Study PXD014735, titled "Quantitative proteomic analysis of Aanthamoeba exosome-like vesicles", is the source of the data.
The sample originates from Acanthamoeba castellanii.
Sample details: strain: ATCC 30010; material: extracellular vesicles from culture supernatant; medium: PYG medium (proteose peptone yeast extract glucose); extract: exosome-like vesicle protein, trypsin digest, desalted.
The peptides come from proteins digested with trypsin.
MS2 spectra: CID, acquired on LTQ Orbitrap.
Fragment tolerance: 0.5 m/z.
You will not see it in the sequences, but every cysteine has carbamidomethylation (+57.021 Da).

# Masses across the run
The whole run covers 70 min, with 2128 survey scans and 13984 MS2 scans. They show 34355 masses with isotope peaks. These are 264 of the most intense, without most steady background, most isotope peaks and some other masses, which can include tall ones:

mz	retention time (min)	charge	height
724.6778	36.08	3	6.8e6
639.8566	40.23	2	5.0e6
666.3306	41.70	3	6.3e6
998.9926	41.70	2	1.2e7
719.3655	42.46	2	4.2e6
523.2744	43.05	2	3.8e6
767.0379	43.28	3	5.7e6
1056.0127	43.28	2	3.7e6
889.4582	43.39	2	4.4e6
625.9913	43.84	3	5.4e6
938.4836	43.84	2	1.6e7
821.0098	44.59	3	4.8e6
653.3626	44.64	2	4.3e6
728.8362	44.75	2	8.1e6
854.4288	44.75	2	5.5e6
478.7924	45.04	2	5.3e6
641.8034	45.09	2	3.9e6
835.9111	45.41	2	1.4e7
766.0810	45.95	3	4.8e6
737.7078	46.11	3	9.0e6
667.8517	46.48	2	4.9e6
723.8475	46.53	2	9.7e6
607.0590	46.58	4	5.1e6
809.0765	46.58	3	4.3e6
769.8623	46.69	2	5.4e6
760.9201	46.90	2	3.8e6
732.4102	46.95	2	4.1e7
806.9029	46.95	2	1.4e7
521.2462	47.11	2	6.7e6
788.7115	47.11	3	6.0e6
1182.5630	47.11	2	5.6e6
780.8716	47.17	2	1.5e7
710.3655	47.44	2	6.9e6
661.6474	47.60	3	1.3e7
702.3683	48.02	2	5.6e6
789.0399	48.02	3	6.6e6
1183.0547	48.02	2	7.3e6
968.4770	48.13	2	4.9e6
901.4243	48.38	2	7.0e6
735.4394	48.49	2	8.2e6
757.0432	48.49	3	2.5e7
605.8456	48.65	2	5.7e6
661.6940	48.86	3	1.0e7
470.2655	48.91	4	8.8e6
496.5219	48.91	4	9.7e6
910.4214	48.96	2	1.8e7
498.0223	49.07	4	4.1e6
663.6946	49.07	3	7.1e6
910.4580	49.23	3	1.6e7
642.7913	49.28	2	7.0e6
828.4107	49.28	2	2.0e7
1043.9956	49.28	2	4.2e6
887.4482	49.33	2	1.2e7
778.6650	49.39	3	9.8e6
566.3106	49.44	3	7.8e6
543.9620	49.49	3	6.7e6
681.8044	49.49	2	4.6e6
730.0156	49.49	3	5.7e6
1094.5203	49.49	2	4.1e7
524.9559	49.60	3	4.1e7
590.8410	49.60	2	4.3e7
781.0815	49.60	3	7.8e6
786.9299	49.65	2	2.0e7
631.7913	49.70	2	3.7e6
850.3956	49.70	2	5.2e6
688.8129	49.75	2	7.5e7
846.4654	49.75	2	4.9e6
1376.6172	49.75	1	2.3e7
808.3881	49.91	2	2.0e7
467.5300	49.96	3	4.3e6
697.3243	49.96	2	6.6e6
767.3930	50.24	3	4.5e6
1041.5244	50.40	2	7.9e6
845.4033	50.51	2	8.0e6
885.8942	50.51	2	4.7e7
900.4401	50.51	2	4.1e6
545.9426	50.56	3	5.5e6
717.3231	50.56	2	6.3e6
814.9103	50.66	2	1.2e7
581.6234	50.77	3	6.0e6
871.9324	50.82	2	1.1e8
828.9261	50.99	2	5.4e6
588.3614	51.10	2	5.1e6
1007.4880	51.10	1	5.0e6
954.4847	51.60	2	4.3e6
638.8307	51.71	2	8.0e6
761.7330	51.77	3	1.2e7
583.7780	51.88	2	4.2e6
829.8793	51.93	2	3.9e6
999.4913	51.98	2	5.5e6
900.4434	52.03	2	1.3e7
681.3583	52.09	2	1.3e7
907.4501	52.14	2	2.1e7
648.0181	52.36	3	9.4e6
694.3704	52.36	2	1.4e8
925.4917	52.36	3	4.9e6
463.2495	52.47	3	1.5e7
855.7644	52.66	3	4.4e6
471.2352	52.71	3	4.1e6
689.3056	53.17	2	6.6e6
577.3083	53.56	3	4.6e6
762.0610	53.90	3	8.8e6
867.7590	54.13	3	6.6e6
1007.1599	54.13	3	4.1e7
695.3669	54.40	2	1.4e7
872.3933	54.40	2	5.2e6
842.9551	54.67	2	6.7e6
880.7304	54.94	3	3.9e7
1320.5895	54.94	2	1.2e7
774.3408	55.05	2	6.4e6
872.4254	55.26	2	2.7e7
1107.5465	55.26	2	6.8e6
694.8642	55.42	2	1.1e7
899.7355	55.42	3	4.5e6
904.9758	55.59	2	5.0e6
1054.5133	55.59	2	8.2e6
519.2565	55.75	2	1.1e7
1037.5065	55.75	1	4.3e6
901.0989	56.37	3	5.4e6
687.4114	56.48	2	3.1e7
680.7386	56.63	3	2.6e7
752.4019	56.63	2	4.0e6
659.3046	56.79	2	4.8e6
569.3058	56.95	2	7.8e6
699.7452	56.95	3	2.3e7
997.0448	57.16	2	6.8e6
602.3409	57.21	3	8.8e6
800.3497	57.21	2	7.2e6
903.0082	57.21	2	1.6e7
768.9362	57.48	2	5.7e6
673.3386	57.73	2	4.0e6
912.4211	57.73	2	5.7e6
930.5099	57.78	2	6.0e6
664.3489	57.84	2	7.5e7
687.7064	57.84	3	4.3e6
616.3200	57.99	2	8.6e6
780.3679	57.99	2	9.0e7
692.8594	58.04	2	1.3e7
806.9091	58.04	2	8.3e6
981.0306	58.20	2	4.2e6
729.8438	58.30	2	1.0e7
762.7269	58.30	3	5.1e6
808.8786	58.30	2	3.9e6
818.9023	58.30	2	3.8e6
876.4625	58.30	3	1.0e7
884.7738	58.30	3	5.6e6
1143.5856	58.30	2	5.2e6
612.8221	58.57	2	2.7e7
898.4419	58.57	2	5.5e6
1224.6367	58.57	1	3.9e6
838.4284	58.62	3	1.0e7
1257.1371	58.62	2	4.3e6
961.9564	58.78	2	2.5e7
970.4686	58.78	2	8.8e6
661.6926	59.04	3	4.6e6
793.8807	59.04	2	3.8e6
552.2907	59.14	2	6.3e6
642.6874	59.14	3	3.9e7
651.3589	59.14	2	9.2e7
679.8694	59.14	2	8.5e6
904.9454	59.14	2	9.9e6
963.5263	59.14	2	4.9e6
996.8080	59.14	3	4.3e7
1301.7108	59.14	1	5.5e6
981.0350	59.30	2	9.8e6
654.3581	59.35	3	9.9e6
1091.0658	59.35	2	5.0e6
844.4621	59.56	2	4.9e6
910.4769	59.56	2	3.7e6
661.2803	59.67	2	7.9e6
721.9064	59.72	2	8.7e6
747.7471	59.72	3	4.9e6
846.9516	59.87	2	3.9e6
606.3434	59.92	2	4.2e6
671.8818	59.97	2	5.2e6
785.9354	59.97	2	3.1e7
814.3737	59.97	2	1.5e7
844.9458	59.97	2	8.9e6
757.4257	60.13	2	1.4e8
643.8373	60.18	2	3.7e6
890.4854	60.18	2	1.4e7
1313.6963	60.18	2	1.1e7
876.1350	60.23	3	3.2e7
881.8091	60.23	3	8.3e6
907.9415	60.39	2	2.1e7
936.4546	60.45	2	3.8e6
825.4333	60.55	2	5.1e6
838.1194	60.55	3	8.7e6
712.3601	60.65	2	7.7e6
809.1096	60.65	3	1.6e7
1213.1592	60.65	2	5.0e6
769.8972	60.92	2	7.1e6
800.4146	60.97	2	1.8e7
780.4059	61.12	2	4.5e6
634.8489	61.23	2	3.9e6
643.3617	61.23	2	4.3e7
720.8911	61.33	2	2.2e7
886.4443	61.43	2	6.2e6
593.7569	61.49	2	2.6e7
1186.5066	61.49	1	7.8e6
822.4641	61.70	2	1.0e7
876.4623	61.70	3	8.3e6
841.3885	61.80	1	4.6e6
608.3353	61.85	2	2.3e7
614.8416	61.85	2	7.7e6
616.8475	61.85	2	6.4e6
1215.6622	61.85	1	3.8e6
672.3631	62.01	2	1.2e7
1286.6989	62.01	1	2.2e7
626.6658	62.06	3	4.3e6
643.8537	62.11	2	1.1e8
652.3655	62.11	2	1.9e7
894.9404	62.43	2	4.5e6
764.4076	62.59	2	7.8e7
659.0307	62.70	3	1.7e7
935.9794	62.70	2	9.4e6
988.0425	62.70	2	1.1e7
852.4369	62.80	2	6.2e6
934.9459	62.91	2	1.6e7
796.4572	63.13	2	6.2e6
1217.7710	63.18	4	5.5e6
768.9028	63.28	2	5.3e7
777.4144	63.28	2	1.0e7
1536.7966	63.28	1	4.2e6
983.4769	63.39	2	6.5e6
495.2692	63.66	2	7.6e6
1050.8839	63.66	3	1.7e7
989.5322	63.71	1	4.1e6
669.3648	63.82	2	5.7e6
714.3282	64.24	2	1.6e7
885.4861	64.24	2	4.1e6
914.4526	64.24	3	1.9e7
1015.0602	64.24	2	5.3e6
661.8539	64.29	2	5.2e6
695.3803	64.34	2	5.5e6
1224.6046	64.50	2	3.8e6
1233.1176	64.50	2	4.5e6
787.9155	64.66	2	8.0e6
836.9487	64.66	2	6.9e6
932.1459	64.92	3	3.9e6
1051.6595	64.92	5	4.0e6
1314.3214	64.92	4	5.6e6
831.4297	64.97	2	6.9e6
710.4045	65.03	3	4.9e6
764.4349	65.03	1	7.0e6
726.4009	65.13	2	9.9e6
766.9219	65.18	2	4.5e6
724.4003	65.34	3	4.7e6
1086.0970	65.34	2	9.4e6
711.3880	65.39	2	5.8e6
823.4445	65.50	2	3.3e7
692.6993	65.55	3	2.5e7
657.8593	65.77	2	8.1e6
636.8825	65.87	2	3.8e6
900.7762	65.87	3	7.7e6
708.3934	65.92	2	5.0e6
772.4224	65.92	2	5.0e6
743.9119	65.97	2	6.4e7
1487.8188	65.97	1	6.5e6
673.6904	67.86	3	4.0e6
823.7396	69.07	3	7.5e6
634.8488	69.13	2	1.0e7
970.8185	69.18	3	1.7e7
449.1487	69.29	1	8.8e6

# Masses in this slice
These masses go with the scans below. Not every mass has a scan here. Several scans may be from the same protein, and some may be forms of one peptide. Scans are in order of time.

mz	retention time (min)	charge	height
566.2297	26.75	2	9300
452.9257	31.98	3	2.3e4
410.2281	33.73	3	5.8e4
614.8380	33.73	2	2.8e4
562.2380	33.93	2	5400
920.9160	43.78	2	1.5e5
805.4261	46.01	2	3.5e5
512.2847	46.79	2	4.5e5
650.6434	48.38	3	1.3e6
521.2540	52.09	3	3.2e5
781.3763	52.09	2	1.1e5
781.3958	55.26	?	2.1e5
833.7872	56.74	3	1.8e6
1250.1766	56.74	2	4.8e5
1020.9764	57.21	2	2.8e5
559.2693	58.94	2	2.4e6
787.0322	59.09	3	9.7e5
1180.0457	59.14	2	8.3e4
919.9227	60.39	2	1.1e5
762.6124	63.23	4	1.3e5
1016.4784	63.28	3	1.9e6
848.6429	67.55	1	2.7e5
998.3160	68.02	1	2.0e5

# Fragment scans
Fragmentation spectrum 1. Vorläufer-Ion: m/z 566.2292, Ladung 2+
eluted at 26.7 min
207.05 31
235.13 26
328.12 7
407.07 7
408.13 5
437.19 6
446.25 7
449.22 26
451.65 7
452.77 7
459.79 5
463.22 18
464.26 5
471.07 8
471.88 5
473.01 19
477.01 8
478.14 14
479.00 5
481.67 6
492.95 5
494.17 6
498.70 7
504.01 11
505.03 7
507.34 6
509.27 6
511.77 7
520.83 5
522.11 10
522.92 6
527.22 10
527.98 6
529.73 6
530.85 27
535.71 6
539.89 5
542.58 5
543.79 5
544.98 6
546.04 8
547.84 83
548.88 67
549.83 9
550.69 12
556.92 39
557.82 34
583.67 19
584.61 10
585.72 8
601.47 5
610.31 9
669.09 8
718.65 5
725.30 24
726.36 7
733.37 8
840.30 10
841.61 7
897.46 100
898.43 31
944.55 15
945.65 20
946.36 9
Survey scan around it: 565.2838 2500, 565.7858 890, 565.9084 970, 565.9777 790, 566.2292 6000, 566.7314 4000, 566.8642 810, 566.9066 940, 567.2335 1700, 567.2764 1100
What each peak is: 463.22 -> y3 +CQR, 610.31 -> y4 +F, 725.30 -> y5 +D, 840.30 -> y6 +D, 897.46 -> y7 +G, 449.22 -> y7^2+, 530.85 -> y8^2+ +Y, 235.13 -> b2 +AY, 522.11 -> b5 +GDD, 446.25 -> y3-17, 207.05 -> a2, 494.17 -> a5, 556.92 -> p-18^2+, 464.26 -> y3 isotope, 726.36 -> y5 isotope, 898.43 -> y7 isotope
Best match: AYGDDFCQR - 99%

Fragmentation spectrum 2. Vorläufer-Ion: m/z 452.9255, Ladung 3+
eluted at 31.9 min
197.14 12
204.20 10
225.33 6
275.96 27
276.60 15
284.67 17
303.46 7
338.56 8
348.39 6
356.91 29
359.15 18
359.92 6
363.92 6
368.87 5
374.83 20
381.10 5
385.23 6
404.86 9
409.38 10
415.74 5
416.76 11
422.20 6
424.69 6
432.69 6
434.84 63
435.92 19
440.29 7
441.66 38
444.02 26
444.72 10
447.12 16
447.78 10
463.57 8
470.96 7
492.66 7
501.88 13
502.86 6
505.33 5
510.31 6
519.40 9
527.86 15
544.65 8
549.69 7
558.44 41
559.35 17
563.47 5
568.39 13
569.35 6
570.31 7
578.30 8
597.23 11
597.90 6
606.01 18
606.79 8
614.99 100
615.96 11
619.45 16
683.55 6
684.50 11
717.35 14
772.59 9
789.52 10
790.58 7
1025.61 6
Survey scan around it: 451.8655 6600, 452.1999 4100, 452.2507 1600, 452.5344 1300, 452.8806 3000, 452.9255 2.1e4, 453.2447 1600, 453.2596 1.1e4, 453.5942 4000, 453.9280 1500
What each peak is: 204.20 -> y2 +GK, 440.29 -> y4 +HV, 568.39 -> y5 +Q, 284.67 -> y5^2+, 415.74 -> y7^2+ +FD, 501.88 -> y9^2+ +AT, 558.44 -> y10^2+ +L, 614.99 -> y11^2+ +L, 789.52 -> b7, 527.86 -> b9^2+ +QH, 422.20 -> y4-18, 409.38 -> b4-17, 510.31 -> b5-17, 606.01 -> b11^2+ or y11-18^2+, 447.12 -> p-18^3+, 569.35 -> y5 isotope
Best match: KLLATFDQHVGK - 99%

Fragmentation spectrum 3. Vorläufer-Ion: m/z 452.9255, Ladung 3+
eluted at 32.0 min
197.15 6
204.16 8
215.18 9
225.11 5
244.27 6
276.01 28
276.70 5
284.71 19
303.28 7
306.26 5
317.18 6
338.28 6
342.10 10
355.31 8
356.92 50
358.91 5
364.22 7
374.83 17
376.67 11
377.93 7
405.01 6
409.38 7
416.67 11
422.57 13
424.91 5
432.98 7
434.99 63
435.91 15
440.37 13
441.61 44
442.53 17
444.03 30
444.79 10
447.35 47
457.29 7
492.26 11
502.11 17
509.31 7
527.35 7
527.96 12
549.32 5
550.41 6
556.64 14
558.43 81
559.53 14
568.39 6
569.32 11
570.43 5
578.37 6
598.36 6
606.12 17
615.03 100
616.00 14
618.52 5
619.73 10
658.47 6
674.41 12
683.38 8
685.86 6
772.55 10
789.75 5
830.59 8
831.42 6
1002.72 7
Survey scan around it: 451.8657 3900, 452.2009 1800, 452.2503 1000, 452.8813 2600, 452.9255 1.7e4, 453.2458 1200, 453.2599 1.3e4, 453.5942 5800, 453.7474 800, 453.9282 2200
The same precursor as scan 2 and at about the same time. Shared peaks include scan 2's b9^2+, y2, y4, y5^2+, y9^2+, y10^2+ and y11^2+.
What each peak is: 204.16 -> y2 +GK, 303.28 -> y3 +V, 440.37 -> y4 +H, 284.71 -> y5^2+ +Q, 683.38 -> y6 +D, 342.10 -> y6^2+, 830.59 -> y7 +F, 502.11 -> y9^2+ +AT, 558.43 -> y10^2+ +L, 615.03 -> y11^2+ +L, 355.31 -> b3 +KLL, 527.35 -> b5 +AT, 674.41 -> b6 +F, 527.96 -> b9^2+ +DQH, 225.11 -> b2-17, 409.38 -> b4-17, 509.31 -> b5-18, 606.12 -> b11^2+ or y11-18^2+, 447.35 -> p-18^3+
Best match: KLLATFDQHVGK - 99%

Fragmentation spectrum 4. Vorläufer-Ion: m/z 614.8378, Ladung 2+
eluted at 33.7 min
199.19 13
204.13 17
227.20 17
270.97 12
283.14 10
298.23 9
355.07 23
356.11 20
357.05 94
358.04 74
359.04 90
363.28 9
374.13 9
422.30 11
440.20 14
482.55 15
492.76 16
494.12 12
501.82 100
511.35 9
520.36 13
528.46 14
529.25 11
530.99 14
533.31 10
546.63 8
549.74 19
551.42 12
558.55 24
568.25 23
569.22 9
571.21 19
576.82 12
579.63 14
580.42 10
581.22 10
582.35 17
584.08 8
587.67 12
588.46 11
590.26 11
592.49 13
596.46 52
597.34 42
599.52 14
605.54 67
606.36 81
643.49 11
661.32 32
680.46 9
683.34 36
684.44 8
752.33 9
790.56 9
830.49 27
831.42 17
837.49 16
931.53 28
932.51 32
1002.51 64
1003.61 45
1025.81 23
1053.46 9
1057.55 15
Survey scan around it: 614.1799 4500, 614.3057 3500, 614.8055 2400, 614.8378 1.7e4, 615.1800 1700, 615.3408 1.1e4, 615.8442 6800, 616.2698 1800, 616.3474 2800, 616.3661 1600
Against scan 2, the neutral mass is about 128.09 Da lighter. Recurring here: scan 2's y2, y4, y5, y9^2+ and y10^2+. Moved by the same mass: that scan's b7 to 661.32 (b6 here).
What each peak is: 204.13 -> y2 +GK, 440.20 -> y4 +HV, 568.25 -> y5 +Q, 683.34 -> y6 +D, 830.49 -> y7 +F, 931.53 -> y8 +T, 1002.51 -> y9 +A, 501.82 -> y9^2+, 558.55 -> y10^2+ +L, 227.20 -> b2 +LL, 298.23 -> b3 +A, 661.32 -> b6 +TFD, 422.30 -> y4-18, 199.19 -> a2, 605.54 -> p-18^2+, 569.22 -> y5 isotope, 684.44 -> y6 isotope, 831.42 -> y7 isotope, 1003.61 -> y9 isotope
Best match: LLATFDQHVGK - 99%

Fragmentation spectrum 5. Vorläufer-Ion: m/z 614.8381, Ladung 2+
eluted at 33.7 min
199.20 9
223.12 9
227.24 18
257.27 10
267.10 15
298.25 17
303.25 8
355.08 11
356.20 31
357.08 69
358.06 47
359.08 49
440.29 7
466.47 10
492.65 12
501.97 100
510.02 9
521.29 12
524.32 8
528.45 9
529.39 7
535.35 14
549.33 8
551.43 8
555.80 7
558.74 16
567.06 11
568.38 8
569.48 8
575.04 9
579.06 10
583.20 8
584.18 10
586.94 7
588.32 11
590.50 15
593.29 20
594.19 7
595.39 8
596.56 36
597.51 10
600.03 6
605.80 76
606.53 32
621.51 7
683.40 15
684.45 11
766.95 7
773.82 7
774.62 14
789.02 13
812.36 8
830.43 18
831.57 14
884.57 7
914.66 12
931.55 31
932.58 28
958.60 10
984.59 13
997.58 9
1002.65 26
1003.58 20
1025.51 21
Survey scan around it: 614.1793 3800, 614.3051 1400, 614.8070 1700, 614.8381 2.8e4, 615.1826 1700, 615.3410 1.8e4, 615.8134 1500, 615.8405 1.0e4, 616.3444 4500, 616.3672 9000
The same precursor as scan 4 and at about the same time. Shared peaks include that scan's b3, y4, y5, y6, y7, y8, y9 and y9^2+.
What each peak is: 303.25 -> y3 +VGK, 440.29 -> y4 +H, 568.38 -> y5 +Q, 683.40 -> y6 +D, 830.43 -> y7 +F, 931.55 -> y8 +T, 466.47 -> y8^2+, 1002.65 -> y9 +A, 501.97 -> y9^2+, 227.24 -> b2 +LL, 298.25 -> b3 +A, 1025.51 -> b9, 551.43 -> y5-17, 812.36 -> y7-18, 549.33 -> y10-18^2+, 528.45 -> b5-18, 199.20 -> a2, 997.58 -> a9, 605.80 -> p-18^2+, 1003.58 -> y9 isotope
Best match: LLATFDQHVGK - 99%

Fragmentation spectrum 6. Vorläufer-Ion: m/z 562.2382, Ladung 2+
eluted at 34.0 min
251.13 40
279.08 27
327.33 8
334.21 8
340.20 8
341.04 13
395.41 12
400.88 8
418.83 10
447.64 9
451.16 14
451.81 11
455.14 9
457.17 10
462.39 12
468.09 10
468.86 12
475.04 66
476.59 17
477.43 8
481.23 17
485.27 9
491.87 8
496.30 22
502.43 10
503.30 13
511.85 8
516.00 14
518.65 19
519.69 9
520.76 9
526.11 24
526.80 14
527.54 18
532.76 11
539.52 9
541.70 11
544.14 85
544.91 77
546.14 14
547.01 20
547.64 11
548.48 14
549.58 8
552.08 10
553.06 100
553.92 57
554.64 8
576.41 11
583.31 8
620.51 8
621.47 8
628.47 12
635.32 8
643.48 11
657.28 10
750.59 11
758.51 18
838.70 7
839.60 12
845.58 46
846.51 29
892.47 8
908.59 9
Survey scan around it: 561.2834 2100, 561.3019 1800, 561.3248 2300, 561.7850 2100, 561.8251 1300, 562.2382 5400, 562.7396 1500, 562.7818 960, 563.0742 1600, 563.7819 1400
What each peak is: 395.41 -> y3 +YGR, 496.30 -> y4 +T, 643.48 -> y5 +F, 758.51 -> y6 +D, 845.58 -> y7 +S, 279.08 -> b2 +DY, 481.23 -> b4 +SD, 628.47 -> b5 +F, 892.47 -> b7 +TY, 251.13 -> a2, 553.06 -> p-18^2+, 846.51 -> y7 isotope
Best match: DYSDFTYGR - 99%

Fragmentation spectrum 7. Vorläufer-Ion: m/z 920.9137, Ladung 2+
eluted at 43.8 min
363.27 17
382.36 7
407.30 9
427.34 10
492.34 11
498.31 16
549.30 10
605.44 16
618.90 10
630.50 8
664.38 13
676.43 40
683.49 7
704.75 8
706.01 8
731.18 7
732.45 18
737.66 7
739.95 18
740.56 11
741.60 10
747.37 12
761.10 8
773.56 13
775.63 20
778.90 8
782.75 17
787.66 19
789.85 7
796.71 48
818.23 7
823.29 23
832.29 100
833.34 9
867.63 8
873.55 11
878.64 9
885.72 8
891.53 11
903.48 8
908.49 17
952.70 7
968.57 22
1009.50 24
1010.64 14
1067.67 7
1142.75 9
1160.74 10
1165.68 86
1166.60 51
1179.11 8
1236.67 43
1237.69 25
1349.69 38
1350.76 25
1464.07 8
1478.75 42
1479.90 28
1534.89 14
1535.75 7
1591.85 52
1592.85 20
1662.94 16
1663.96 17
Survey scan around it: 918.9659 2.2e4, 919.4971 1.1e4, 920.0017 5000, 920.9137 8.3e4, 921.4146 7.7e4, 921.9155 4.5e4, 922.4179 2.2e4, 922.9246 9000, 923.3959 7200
What each peak is: 363.27 -> y3 +LAC, 492.34 -> y4 +E, 605.44 -> y5 +L, 676.43 -> y6 +A, 775.63 -> y7 +V, 407.30 -> b3 +KYD, 549.30 -> b5 +AA, 664.38 -> b6 +D, 908.49 -> b8 +DE, 1009.50 -> b9 +T, 1165.68 -> b11 +GV, 1236.67 -> b12 +A, 618.90 -> b12^2+, 1349.69 -> b13 +L, 1478.75 -> b14 +E, 739.95 -> b14^2+, 1591.85 -> b15 +L, 796.71 -> b15^2+, 1662.94 -> b16 +A, 832.29 -> b16^2+ or y8, 1010.64 -> b9 isotope, 1166.60 -> b11 isotope, 1237.69 -> b12 isotope, 1350.76 -> b13 isotope, 1479.90 -> b14 isotope, 1592.85 -> b15 isotope, 1663.96 -> b16 isotope
Best match: KYDAADDETGVALELAC - 99%

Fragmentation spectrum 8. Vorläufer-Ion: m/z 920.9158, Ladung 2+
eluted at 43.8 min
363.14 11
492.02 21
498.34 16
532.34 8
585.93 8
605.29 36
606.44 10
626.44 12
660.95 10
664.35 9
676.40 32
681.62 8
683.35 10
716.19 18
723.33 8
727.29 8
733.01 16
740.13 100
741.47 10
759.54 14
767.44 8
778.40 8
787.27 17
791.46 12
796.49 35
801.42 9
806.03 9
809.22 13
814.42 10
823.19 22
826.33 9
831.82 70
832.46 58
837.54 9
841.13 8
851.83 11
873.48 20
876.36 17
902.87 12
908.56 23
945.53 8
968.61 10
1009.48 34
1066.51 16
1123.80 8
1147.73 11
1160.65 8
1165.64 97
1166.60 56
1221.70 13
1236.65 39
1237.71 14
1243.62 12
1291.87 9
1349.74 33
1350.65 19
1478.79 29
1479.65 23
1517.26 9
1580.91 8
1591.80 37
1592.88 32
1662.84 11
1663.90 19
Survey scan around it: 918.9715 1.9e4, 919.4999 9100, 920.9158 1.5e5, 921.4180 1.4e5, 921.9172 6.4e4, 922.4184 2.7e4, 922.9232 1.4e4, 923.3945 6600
Same precursor as scan 7 and at about the same time. Recurring here: that scan's b14, b14^2+, b15, b15^2+, b16, y3, y5 and y6.
What each peak is: 363.14 -> y3 +LAC, 605.29 -> y5 +LE, 676.40 -> y6 +A, 832.46 -> y8 +GV, 664.35 -> b6, 908.56 -> b8 +DE, 1009.48 -> b9 +T, 1066.51 -> b10 +G, 1165.64 -> b11 +V, 1236.65 -> b12 +A, 1349.74 -> b13 +L, 1478.79 -> b14 +E, 740.13 -> b14^2+, 1591.80 -> b15 +L, 796.49 -> b15^2+, 1662.84 -> b16 +A, 814.42 -> y8-18, 1160.65 -> y11-17, 532.34 -> b5-17, 606.44 -> y5 isotope, 1166.60 -> b11 isotope, 1237.71 -> b12 isotope, 1350.65 -> b13 isotope, 1479.65 -> b14 isotope, 1592.88 -> b15 isotope
Best match: KYDAADDETGVALELAC - 99%

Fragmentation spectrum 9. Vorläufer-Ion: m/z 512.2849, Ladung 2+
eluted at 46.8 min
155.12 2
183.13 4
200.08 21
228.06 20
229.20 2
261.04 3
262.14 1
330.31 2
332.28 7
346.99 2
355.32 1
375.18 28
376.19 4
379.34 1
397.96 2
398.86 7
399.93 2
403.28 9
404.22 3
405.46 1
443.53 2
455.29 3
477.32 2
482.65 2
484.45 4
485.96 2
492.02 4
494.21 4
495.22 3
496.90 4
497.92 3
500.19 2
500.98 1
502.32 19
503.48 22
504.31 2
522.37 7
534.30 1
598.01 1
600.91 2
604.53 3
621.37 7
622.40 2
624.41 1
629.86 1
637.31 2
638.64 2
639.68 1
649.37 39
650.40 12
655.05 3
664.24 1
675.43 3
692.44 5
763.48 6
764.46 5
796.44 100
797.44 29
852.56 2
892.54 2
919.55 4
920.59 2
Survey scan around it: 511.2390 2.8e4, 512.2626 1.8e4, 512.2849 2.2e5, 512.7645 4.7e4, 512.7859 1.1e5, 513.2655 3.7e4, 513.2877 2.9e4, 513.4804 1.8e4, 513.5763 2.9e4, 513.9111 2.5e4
What each peak is: 332.28 -> y3 +NAK, 403.28 -> y4 +A, 502.32 -> y5 +V, 649.37 -> y6 +F, 796.44 -> y7 +F, 398.86 -> y7^2+, 455.29 -> y8^2+ +L, 228.06 -> b2 +NL, 375.18 -> b3 +F, 522.37 -> b4 +F, 621.37 -> b5 +V, 692.44 -> b6 +A, 892.54 -> y8-17, 675.43 -> b6-17, 200.08 -> a2 or y2-18, 503.48 -> p-18^2+, 376.19 -> b3 isotope, 404.22 -> y4 isotope, 622.40 -> b5 isotope, 650.40 -> y6 isotope, 797.44 -> y7 isotope
Best match: NLFFVANAK - 99%

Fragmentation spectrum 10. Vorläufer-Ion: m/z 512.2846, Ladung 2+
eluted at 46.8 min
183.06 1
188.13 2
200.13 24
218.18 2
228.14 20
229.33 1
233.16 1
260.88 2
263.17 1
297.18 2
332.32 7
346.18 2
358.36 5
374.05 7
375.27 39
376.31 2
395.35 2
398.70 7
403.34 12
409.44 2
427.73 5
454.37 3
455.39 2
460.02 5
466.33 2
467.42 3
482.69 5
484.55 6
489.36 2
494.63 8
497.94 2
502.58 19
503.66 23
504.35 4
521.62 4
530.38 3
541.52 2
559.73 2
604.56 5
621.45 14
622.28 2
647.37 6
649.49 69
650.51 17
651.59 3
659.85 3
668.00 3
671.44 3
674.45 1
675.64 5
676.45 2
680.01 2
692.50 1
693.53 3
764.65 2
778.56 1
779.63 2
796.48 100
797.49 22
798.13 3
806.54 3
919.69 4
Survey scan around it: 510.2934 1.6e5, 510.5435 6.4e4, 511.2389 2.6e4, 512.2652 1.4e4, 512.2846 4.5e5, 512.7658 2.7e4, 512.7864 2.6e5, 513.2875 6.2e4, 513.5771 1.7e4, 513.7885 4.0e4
Same precursor as scan 9 and at about the same time. Shared peaks include scan 9's b3, b5, b6, y3, y4, y5, y6 and y7.
What each peak is: 332.32 -> y3 +NAK, 403.34 -> y4 +A, 502.58 -> y5 +V, 649.49 -> y6 +F, 796.48 -> y7 +F, 228.14 -> b2 +NL, 375.27 -> b3 +F, 621.45 -> b5 +FV, 692.50 -> b6 +A, 806.54 -> b7 +N, 358.36 -> b3-17, 504.35 -> b4-18, 200.13 -> a2 or y2-18, 503.66 -> p-18^2+, 376.31 -> b3 isotope, 622.28 -> b5 isotope, 650.51 -> y6 isotope, 797.49 -> y7 isotope
Best match: NLFFVANAK - 99%

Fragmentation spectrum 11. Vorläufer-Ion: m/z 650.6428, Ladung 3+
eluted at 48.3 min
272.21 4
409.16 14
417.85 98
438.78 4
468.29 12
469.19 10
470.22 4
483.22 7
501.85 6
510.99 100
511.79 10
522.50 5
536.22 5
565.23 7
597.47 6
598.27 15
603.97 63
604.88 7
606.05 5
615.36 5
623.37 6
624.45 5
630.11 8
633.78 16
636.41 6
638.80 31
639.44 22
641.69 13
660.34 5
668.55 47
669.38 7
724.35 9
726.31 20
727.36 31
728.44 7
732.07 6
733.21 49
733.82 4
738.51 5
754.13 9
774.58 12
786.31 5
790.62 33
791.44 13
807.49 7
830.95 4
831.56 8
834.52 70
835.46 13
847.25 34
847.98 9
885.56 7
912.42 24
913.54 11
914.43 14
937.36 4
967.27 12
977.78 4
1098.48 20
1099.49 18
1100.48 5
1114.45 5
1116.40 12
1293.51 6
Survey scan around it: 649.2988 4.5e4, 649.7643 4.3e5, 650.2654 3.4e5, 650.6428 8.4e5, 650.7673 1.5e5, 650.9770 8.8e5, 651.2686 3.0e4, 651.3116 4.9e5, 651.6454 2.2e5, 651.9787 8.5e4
What each peak is: 272.21 -> y2 +PR, 522.50 -> y4 +HI, 623.37 -> y5 +T, 834.52 -> y7 +PN, 417.85 -> y7^2+, 510.99 -> y8^2+ +W, 603.97 -> y9^2+ +W, 668.55 -> y10^2+ +E, 733.21 -> y11^2+ +E, 790.62 -> y12^2+ +D, 847.25 -> y13^2+ +L, 615.36 -> b5, 1116.40 -> b8 +EWW, 501.85 -> y8-18^2+, 468.29 -> b4-18, 726.31 -> b6-18, 727.36 -> b6-17, 912.42 -> b7-18, 1098.48 -> b8-18, 774.58 -> b12-18^2+, 830.95 -> b13-18^2+, 598.27 -> b5-17 or b9-18^2+, 728.44 -> b6-17 isotope, 835.46 -> y7 isotope, 913.54 -> b7-18 isotope
Best match: QELDEEWWPNTHIPR - 99%

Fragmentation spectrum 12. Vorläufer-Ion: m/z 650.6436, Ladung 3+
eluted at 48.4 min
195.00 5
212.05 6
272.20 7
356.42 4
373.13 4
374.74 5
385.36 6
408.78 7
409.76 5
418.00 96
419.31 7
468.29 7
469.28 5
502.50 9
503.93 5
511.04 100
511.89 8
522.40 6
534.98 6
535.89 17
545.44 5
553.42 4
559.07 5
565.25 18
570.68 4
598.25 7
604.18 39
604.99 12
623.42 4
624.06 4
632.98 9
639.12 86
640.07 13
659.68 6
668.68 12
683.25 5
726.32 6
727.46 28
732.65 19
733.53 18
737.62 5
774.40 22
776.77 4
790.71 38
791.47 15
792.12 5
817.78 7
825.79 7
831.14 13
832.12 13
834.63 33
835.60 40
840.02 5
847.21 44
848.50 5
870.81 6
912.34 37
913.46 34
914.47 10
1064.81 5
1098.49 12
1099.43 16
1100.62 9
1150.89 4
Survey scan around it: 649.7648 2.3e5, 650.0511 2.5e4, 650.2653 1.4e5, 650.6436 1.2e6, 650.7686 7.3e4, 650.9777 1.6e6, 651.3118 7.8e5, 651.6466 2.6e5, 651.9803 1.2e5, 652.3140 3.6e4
Same precursor as scan 11 and at about the same time. Shared peaks include that scan's y5, y7, y7^2+, y8^2+, y9^2+, y10^2+, y12^2+ and y13^2+.
What each peak is: 272.20 -> y2 +PR, 385.36 -> y3 +I, 522.40 -> y4 +H, 623.42 -> y5 +T, 834.63 -> y7 +PN, 418.00 -> y7^2+, 511.04 -> y8^2+ +W, 604.18 -> y9^2+ +W, 668.68 -> y10^2+ +E, 732.65 -> y11^2+ +E, 790.71 -> y12^2+ +D, 847.21 -> y13^2+ +L, 565.25 -> y13^3+, 840.02 -> b13^2+, 468.29 -> b4-18, 726.32 -> b6-18, 912.34 -> b7-18, 1098.49 -> b8-18, 1099.43 -> b8-17, 774.40 -> b12-18^2+, 831.14 -> b13-18^2+, 1100.62 -> b8-17 isotope
Best match: QELDEEWWPNTHIPR - 99%

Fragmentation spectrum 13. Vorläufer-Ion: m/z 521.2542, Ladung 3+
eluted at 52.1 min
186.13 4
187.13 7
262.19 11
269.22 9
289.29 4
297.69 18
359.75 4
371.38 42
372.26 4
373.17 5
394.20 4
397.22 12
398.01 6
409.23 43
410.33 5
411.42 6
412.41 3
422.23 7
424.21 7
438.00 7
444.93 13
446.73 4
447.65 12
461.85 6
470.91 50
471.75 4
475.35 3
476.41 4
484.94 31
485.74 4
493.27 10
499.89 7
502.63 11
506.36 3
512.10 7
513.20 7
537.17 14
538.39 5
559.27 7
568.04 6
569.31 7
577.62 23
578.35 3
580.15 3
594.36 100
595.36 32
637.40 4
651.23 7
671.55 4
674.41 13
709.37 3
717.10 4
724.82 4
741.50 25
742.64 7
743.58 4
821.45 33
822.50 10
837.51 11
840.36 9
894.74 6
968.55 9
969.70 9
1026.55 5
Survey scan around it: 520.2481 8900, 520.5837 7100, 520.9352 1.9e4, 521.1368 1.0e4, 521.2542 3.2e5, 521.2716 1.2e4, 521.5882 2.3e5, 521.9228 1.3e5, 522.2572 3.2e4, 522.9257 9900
What each peak is: 262.19 -> y2 +SR, 409.23 -> y3 +F, 269.22 -> y4^2+ +Q, 594.36 -> y5 +G, 297.69 -> y5^2+, 741.50 -> y6 +F, 371.38 -> y6^2+, 444.93 -> y7^2+ +F, 502.63 -> y8^2+ +D, 724.82 -> y12^2+, 674.41 -> b6, 821.45 -> b7 +F, 968.55 -> b8 +F, 484.94 -> b8^2+, 577.62 -> b10^2+ +GQ, 493.27 -> y8-18^2+, 595.36 -> y5 isotope, 742.64 -> y6 isotope, 822.50 -> b7 isotope
Best match: IKDAMDFFGQFSR - 99%

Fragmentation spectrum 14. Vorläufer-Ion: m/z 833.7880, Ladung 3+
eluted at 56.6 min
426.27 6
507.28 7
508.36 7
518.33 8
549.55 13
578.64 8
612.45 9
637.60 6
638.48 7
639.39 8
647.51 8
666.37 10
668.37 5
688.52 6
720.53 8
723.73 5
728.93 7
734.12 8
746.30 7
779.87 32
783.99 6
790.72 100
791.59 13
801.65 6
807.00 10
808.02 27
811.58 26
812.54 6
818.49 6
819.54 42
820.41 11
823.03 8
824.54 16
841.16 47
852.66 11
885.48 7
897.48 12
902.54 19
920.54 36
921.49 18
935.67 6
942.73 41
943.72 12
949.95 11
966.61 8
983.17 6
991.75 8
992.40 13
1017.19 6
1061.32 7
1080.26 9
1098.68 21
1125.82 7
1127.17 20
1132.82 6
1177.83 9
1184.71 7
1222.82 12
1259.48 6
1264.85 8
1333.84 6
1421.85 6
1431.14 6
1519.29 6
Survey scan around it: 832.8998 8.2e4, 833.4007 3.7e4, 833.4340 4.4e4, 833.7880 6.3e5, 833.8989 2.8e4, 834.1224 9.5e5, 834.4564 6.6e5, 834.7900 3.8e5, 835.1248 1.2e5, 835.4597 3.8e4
What each peak is: 518.33 -> y5, 942.73 -> y9, 790.72 -> y15^2+, 841.16 -> y16^2+ +T, 897.48 -> y17^2+ +I, 819.54 -> b7, 920.54 -> b8 +T, 779.87 -> b14^2+, 991.75 -> b18^2+, 811.58 -> y8-18, 688.52 -> b6-18, 801.65 -> b7-18, 902.54 -> b8-18, 1132.82 -> b21-18^2+, 820.41 -> b7 isotope, 921.49 -> b8 isotope, 943.72 -> y9 isotope
Best match: TIFDTQITPANINQLPTINVSAK - 90%

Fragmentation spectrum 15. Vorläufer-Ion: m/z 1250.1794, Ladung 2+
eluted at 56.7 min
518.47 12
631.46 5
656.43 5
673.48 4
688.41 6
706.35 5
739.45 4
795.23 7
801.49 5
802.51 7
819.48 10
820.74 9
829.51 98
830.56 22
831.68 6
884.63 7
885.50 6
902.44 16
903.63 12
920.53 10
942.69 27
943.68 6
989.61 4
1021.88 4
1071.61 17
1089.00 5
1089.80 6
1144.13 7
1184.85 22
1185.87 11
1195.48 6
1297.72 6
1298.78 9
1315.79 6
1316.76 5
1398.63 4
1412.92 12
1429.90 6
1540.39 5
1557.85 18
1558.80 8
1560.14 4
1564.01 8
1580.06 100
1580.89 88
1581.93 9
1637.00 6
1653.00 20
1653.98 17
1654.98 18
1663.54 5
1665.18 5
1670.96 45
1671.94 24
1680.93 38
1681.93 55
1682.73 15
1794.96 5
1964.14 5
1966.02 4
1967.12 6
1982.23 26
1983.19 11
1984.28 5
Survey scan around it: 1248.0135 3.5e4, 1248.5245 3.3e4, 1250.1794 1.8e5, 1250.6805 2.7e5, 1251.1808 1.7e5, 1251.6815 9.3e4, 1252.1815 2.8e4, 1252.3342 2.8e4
Same neutral mass as scan 14, at another charge and at about the same time. Recurring here: scan 14's b7, b8, y5 and y9.
What each peak is: 518.47 -> y5, 631.46 -> y6 +I, 829.51 -> y8 +PT, 942.69 -> y9 +L, 1184.85 -> y11 +NQ, 1580.06 -> y15, 1680.93 -> y16 +T, 706.35 -> b6, 819.48 -> b7 +I, 920.53 -> b8 +T, 1315.79 -> b12, 1429.90 -> b13 +N, 1557.85 -> b14 +Q, 1670.96 -> b15 +L, 1982.23 -> b18 +PTI, 688.41 -> b6-18, 801.49 -> b7-18, 802.51 -> b7-17, 902.44 -> b8-18, 1071.61 -> b10-17, 1298.78 -> b12-17, 1412.92 -> b13-17, 1653.00 -> b15-18, 1964.14 -> b18-18, 989.61 -> a9, 830.56 -> y8 isotope, 943.68 -> y9 isotope, 1185.87 -> y11 isotope, 1316.76 -> b12 isotope, 1558.80 -> b14 isotope, 1580.89 -> y15 isotope, 1671.94 -> b15 isotope, 1983.19 -> b18 isotope
Best match: TIFDTQITPANINQLPTINVSAK - 99%

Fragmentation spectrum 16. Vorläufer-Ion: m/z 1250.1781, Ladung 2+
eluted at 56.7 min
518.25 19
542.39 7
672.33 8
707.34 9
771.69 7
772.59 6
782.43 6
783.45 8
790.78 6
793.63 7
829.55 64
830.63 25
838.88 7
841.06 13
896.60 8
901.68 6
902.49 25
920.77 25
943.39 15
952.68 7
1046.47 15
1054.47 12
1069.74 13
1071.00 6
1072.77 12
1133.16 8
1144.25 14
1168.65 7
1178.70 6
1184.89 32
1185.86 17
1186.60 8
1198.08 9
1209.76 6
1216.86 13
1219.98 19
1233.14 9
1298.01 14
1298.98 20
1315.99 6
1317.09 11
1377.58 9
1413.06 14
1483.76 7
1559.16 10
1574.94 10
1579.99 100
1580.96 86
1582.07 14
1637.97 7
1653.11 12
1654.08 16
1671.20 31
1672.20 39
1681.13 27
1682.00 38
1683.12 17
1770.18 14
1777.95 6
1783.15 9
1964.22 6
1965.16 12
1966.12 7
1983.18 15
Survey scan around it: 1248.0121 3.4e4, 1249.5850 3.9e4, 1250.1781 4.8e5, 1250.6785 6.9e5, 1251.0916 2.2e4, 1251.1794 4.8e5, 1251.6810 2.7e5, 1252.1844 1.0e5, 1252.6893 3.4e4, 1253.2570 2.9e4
Same neutral mass as scan 14, in a different charge state and at about the same time. Recurring here: that scan's b8, y5, y15^2+ and y16^2+.
What each peak is: 518.25 -> y5, 829.55 -> y8 +PTI, 1071.00 -> y10 +QL, 1184.89 -> y11 +N, 1298.01 -> y12 +I, 1579.99 -> y15 +PAN, 790.78 -> y15^2+, 1681.13 -> y16 +T, 841.06 -> y16^2+, 1069.74 -> y20^2+, 920.77 -> b8, 1315.99 -> b12, 1671.20 -> b15 +NQL, 952.68 -> y18-18^2+, 902.49 -> b8-18, 1298.98 -> b12-17, 1653.11 -> b15-18, 1654.08 -> b15-17, 1964.22 -> b18-18, 1965.16 -> b18-17, 830.63 -> y8 isotope, 1580.96 -> y15 isotope, 1672.20 -> b15 isotope, 1966.12 -> b18-17 isotope
Best match: TIFDTQITPANINQLPTINVSAK - 90%

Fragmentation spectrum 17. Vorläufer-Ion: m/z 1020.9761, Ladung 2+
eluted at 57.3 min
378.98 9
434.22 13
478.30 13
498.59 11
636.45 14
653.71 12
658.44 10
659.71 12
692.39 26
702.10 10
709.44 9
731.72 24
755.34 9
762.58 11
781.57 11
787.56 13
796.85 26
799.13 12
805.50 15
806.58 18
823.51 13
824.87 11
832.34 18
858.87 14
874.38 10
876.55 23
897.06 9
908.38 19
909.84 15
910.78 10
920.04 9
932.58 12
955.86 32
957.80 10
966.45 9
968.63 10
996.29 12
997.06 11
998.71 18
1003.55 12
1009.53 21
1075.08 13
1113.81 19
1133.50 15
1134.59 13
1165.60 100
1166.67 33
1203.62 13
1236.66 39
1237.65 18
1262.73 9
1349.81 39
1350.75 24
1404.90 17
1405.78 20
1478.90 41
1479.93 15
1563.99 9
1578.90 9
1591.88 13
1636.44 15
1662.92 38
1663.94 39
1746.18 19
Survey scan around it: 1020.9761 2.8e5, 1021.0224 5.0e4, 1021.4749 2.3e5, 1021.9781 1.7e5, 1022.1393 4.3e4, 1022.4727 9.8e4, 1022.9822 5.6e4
Compared with scan 8, the neutral mass is about 200.12 Da heavier. The peaks in common include that scan's b8, b9, b11, b12, b13, b14, b15 and b16. Moved by the same mass: that scan's y5 to 805.50 (y7 here), y6 to 876.55 (y8 here).
What each peak is: 692.39 -> y6, 805.50 -> y7 +L, 876.55 -> y8 +A, 1262.73 -> y12, 478.30 -> b4, 908.38 -> b8, 1009.53 -> b9 +T, 1165.60 -> b11 +GV, 1236.66 -> b12 +A, 1349.81 -> b13 +L, 1478.90 -> b14 +E, 1591.88 -> b15 +L, 1662.92 -> b16 +A, 955.86 -> b18^2+ +CS, 636.45 -> a6, 787.56 -> y7-18 or b15-18^2+, 1166.67 -> b11 isotope, 1237.65 -> b12 isotope, 1350.75 -> b13 isotope, 1479.93 -> b14 isotope, 1663.94 -> b16 isotope
Best match: KYDAADDETGVALELACSL - 99%

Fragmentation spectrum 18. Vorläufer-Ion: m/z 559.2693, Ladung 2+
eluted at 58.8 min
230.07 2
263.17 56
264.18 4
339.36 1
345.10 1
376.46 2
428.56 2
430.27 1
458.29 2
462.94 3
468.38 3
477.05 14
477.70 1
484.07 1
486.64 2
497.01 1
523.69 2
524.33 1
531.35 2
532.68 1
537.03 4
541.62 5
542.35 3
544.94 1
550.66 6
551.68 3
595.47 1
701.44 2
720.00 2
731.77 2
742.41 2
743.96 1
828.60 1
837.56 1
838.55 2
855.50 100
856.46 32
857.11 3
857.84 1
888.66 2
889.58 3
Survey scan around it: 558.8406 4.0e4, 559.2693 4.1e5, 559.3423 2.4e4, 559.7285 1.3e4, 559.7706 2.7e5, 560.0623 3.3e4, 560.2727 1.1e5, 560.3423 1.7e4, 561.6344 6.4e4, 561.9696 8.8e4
What each peak is: 263.17 -> y2 +PF, 376.46 -> y3 +L, 888.66 -> y7, 458.29 -> b4, 855.50 -> b7 +HFL, 477.05 -> b8^2+ +P, 856.46 -> b7 isotope
Best match: NDDLHFLPF - 99%

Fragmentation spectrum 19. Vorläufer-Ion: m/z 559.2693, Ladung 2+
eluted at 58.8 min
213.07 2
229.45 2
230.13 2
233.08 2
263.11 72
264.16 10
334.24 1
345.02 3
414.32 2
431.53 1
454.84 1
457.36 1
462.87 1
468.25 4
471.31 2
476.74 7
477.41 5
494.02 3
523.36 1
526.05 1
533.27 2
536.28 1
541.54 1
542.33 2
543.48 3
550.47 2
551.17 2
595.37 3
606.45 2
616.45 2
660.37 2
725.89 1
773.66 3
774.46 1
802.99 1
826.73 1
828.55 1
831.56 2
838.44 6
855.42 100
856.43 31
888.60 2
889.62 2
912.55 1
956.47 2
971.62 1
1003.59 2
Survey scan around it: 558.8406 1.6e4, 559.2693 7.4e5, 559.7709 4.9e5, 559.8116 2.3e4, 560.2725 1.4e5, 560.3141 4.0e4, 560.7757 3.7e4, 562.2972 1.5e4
The same precursor as scan 18 and at about the same time. The peaks in common include that scan's b7, b8^2+ and y2.
What each peak is: 263.11 -> y2 +PF, 773.66 -> y6, 1003.59 -> y8 +DD, 230.13 -> b2 +ND, 345.02 -> b3 +D, 595.37 -> b5 +LH, 855.42 -> b7 +FL, 476.74 -> b8^2+ +P, 838.44 -> b7-17, 856.43 -> b7 isotope
Best match: NDDLHFLPF - 99%

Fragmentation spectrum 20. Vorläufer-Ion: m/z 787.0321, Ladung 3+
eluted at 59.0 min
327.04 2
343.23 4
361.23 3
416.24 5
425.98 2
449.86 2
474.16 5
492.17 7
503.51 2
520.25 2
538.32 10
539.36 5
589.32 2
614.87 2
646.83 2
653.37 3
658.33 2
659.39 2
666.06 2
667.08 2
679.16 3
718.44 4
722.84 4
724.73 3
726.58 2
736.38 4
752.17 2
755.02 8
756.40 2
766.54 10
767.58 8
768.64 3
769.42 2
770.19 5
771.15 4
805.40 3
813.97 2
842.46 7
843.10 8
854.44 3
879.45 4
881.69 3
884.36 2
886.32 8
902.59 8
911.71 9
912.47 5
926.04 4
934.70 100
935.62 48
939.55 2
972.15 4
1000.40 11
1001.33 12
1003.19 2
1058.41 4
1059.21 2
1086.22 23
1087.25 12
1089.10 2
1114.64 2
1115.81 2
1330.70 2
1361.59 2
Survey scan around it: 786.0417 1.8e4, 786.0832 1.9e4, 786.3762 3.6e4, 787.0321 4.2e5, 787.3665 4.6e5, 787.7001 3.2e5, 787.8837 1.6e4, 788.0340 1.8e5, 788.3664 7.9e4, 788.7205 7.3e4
What each peak is: 538.32 -> y4, 653.37 -> y5 +D, 766.54 -> y6 +L, 879.45 -> y7 +L, 679.16 -> y11^2+, 736.38 -> y12^2+ +D, 842.46 -> y14^2+ +PD, 934.70 -> y16^2+ +PS, 1000.40 -> y17^2+ +M, 1086.22 -> y19^2+ +GD, 361.23 -> b4, 492.17 -> b5 +M, 589.32 -> b6 +P, 911.71 -> b17^2+, 343.23 -> b4-18, 474.16 -> b5-18, 539.36 -> y4 isotope
Best match: STGDMPSPDDDKSFLLDPFFK - 99%

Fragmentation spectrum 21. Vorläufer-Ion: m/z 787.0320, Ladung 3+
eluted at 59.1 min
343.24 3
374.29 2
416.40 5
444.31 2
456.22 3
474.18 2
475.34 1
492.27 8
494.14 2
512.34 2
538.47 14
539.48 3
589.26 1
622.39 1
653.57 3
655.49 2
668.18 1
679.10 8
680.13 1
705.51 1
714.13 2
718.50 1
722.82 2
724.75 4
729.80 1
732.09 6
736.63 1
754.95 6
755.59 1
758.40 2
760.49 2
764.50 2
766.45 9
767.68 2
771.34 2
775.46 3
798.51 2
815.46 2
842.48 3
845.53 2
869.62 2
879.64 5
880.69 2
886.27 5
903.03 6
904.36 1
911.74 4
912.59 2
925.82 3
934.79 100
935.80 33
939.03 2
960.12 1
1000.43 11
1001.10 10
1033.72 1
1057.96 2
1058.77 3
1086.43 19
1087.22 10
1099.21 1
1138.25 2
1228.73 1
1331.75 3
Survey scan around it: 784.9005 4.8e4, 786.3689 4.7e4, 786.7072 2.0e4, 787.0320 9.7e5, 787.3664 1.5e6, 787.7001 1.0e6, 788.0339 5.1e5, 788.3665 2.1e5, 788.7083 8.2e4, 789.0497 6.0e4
The same precursor as scan 20 and at about the same time. The peaks in common include scan 20's y5, y6, y7, y11^2+, y14^2+, y16^2+, y17^2+ and y19^2+.
What each peak is: 538.47 -> y4, 653.57 -> y5 +D, 766.45 -> y6 +L, 879.64 -> y7 +L, 679.10 -> y11^2+, 842.48 -> y14^2+ +PDD, 886.27 -> y15^2+ +S, 934.79 -> y16^2+ +P, 1000.43 -> y17^2+ +M, 1057.96 -> y18^2+ +D, 1086.43 -> y19^2+ +G, 724.75 -> y19^3+, 492.27 -> b5, 911.74 -> b17^2+, 343.24 -> b4-18, 732.09 -> b14-18^2+, 539.48 -> y4 isotope, 880.69 -> y7 isotope
Best match: STGDMPSPDDDKSFLLDPFFK - 99%

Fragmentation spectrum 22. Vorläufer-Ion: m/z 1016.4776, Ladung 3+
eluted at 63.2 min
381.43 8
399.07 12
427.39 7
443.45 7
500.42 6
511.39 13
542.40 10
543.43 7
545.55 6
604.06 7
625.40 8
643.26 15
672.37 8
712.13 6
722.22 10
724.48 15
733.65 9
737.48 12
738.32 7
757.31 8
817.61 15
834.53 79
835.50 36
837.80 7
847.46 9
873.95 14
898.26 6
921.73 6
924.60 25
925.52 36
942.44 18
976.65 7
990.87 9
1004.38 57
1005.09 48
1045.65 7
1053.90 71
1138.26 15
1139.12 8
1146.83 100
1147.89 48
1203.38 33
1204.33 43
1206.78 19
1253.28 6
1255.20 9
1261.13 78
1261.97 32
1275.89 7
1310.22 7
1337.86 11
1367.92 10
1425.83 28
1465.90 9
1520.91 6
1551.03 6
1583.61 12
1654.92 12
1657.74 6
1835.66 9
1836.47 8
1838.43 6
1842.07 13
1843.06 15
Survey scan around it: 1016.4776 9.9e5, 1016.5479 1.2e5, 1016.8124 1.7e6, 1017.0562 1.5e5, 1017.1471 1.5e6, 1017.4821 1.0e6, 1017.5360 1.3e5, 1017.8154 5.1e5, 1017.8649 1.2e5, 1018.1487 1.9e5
What each peak is: 737.48 -> y6, 834.53 -> y7 +P, 1206.78 -> y9 +WW, 604.06 -> y9^2+, 1004.38 -> y16^2+, 1053.90 -> y17^2+ +V, 1146.83 -> y18^2+ +W, 1203.38 -> y19^2+ +L, 1310.22 -> y21^2+ +VD, 873.95 -> y21^3+, 1367.92 -> y22^2+ +D, 643.26 -> b6, 942.44 -> b8 +LW, 1583.61 -> b14, 1842.07 -> b16 +EE, 921.73 -> b16^2+, 817.61 -> y7-17, 625.40 -> b6-18, 924.60 -> b8-18, 1204.33 -> b20-18^2+, 500.42 -> a5, 835.50 -> y7 isotope, 1843.06 -> b16 isotope
Best match: TPDDVDLWVGQELDEEWWPNTHIPR - 90%

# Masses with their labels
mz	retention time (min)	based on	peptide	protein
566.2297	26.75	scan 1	AYGDDFCQR	linoleate 8R-lipoxygenase (L8GJT1)
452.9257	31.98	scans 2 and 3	KLLATFDQHVGK	linoleate 8R-lipoxygenase (L8GJT1)
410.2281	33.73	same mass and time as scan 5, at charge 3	LLATFDQHVGK	linoleate 8R-lipoxygenase (L8GJT1)
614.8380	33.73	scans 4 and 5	LLATFDQHVGK	linoleate 8R-lipoxygenase (L8GJT1)
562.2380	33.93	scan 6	DYSDFTYGR	linoleate 8R-lipoxygenase (L8GJT1)
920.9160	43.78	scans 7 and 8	KYDAADDETGVALELAC	linoleate 8R-lipoxygenase (L8GJT1)
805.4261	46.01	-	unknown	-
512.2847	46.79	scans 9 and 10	NLFFVANAK	linoleate 8R-lipoxygenase (L8GJT1)
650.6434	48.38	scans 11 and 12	QELDEEWWPNTHIPR	linoleate 8R-lipoxygenase (L8GJT1)
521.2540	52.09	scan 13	IKDAMDFFGQFSR	linoleate 8R-lipoxygenase (L8GJT1)
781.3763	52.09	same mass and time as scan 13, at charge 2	IKDAMDFFGQFSR	linoleate 8R-lipoxygenase (L8GJT1)
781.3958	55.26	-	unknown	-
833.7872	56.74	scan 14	TIFDTQITPANINQLPTINVSAK	linoleate 8R-lipoxygenase (L8GJT1)
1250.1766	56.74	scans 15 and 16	TIFDTQITPANINQLPTINVSAK	linoleate 8R-lipoxygenase (L8GJT1)
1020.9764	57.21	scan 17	KYDAADDETGVALELACSL	linoleate 8R-lipoxygenase (L8GJT1)
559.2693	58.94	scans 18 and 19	NDDLHFLPF	linoleate 8R-lipoxygenase (L8GJT1)
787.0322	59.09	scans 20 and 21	STGDMPSPDDDKSFLLDPFFK	linoleate 8R-lipoxygenase (L8GJT1)
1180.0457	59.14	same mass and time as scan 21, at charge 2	STGDMPSPDDDKSFLLDPFFK	linoleate 8R-lipoxygenase (L8GJT1)
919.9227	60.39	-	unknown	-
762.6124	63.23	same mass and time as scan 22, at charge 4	TPDDVDLWVGQELDEEWWPNTHIPR	linoleate 8R-lipoxygenase (L8GJT1)
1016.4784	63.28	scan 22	TPDDVDLWVGQELDEEWWPNTHIPR	linoleate 8R-lipoxygenase (L8GJT1)
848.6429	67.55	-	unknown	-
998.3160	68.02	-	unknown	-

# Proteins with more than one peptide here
- Scans 1, 2, 3, 4, 5, 6, 7, 8, 9, 10, 11, 12, 13, 14, 15, 16, 17, 18, 19, 20, 21 and 22: 13 peptides of linoleate 8R-lipoxygenase (ACA1_097600, L8GJT1). These scans cover residues 572-596, 682-690, 698-727, 782-790, 819-881 and 924-936 of its 1175 residues.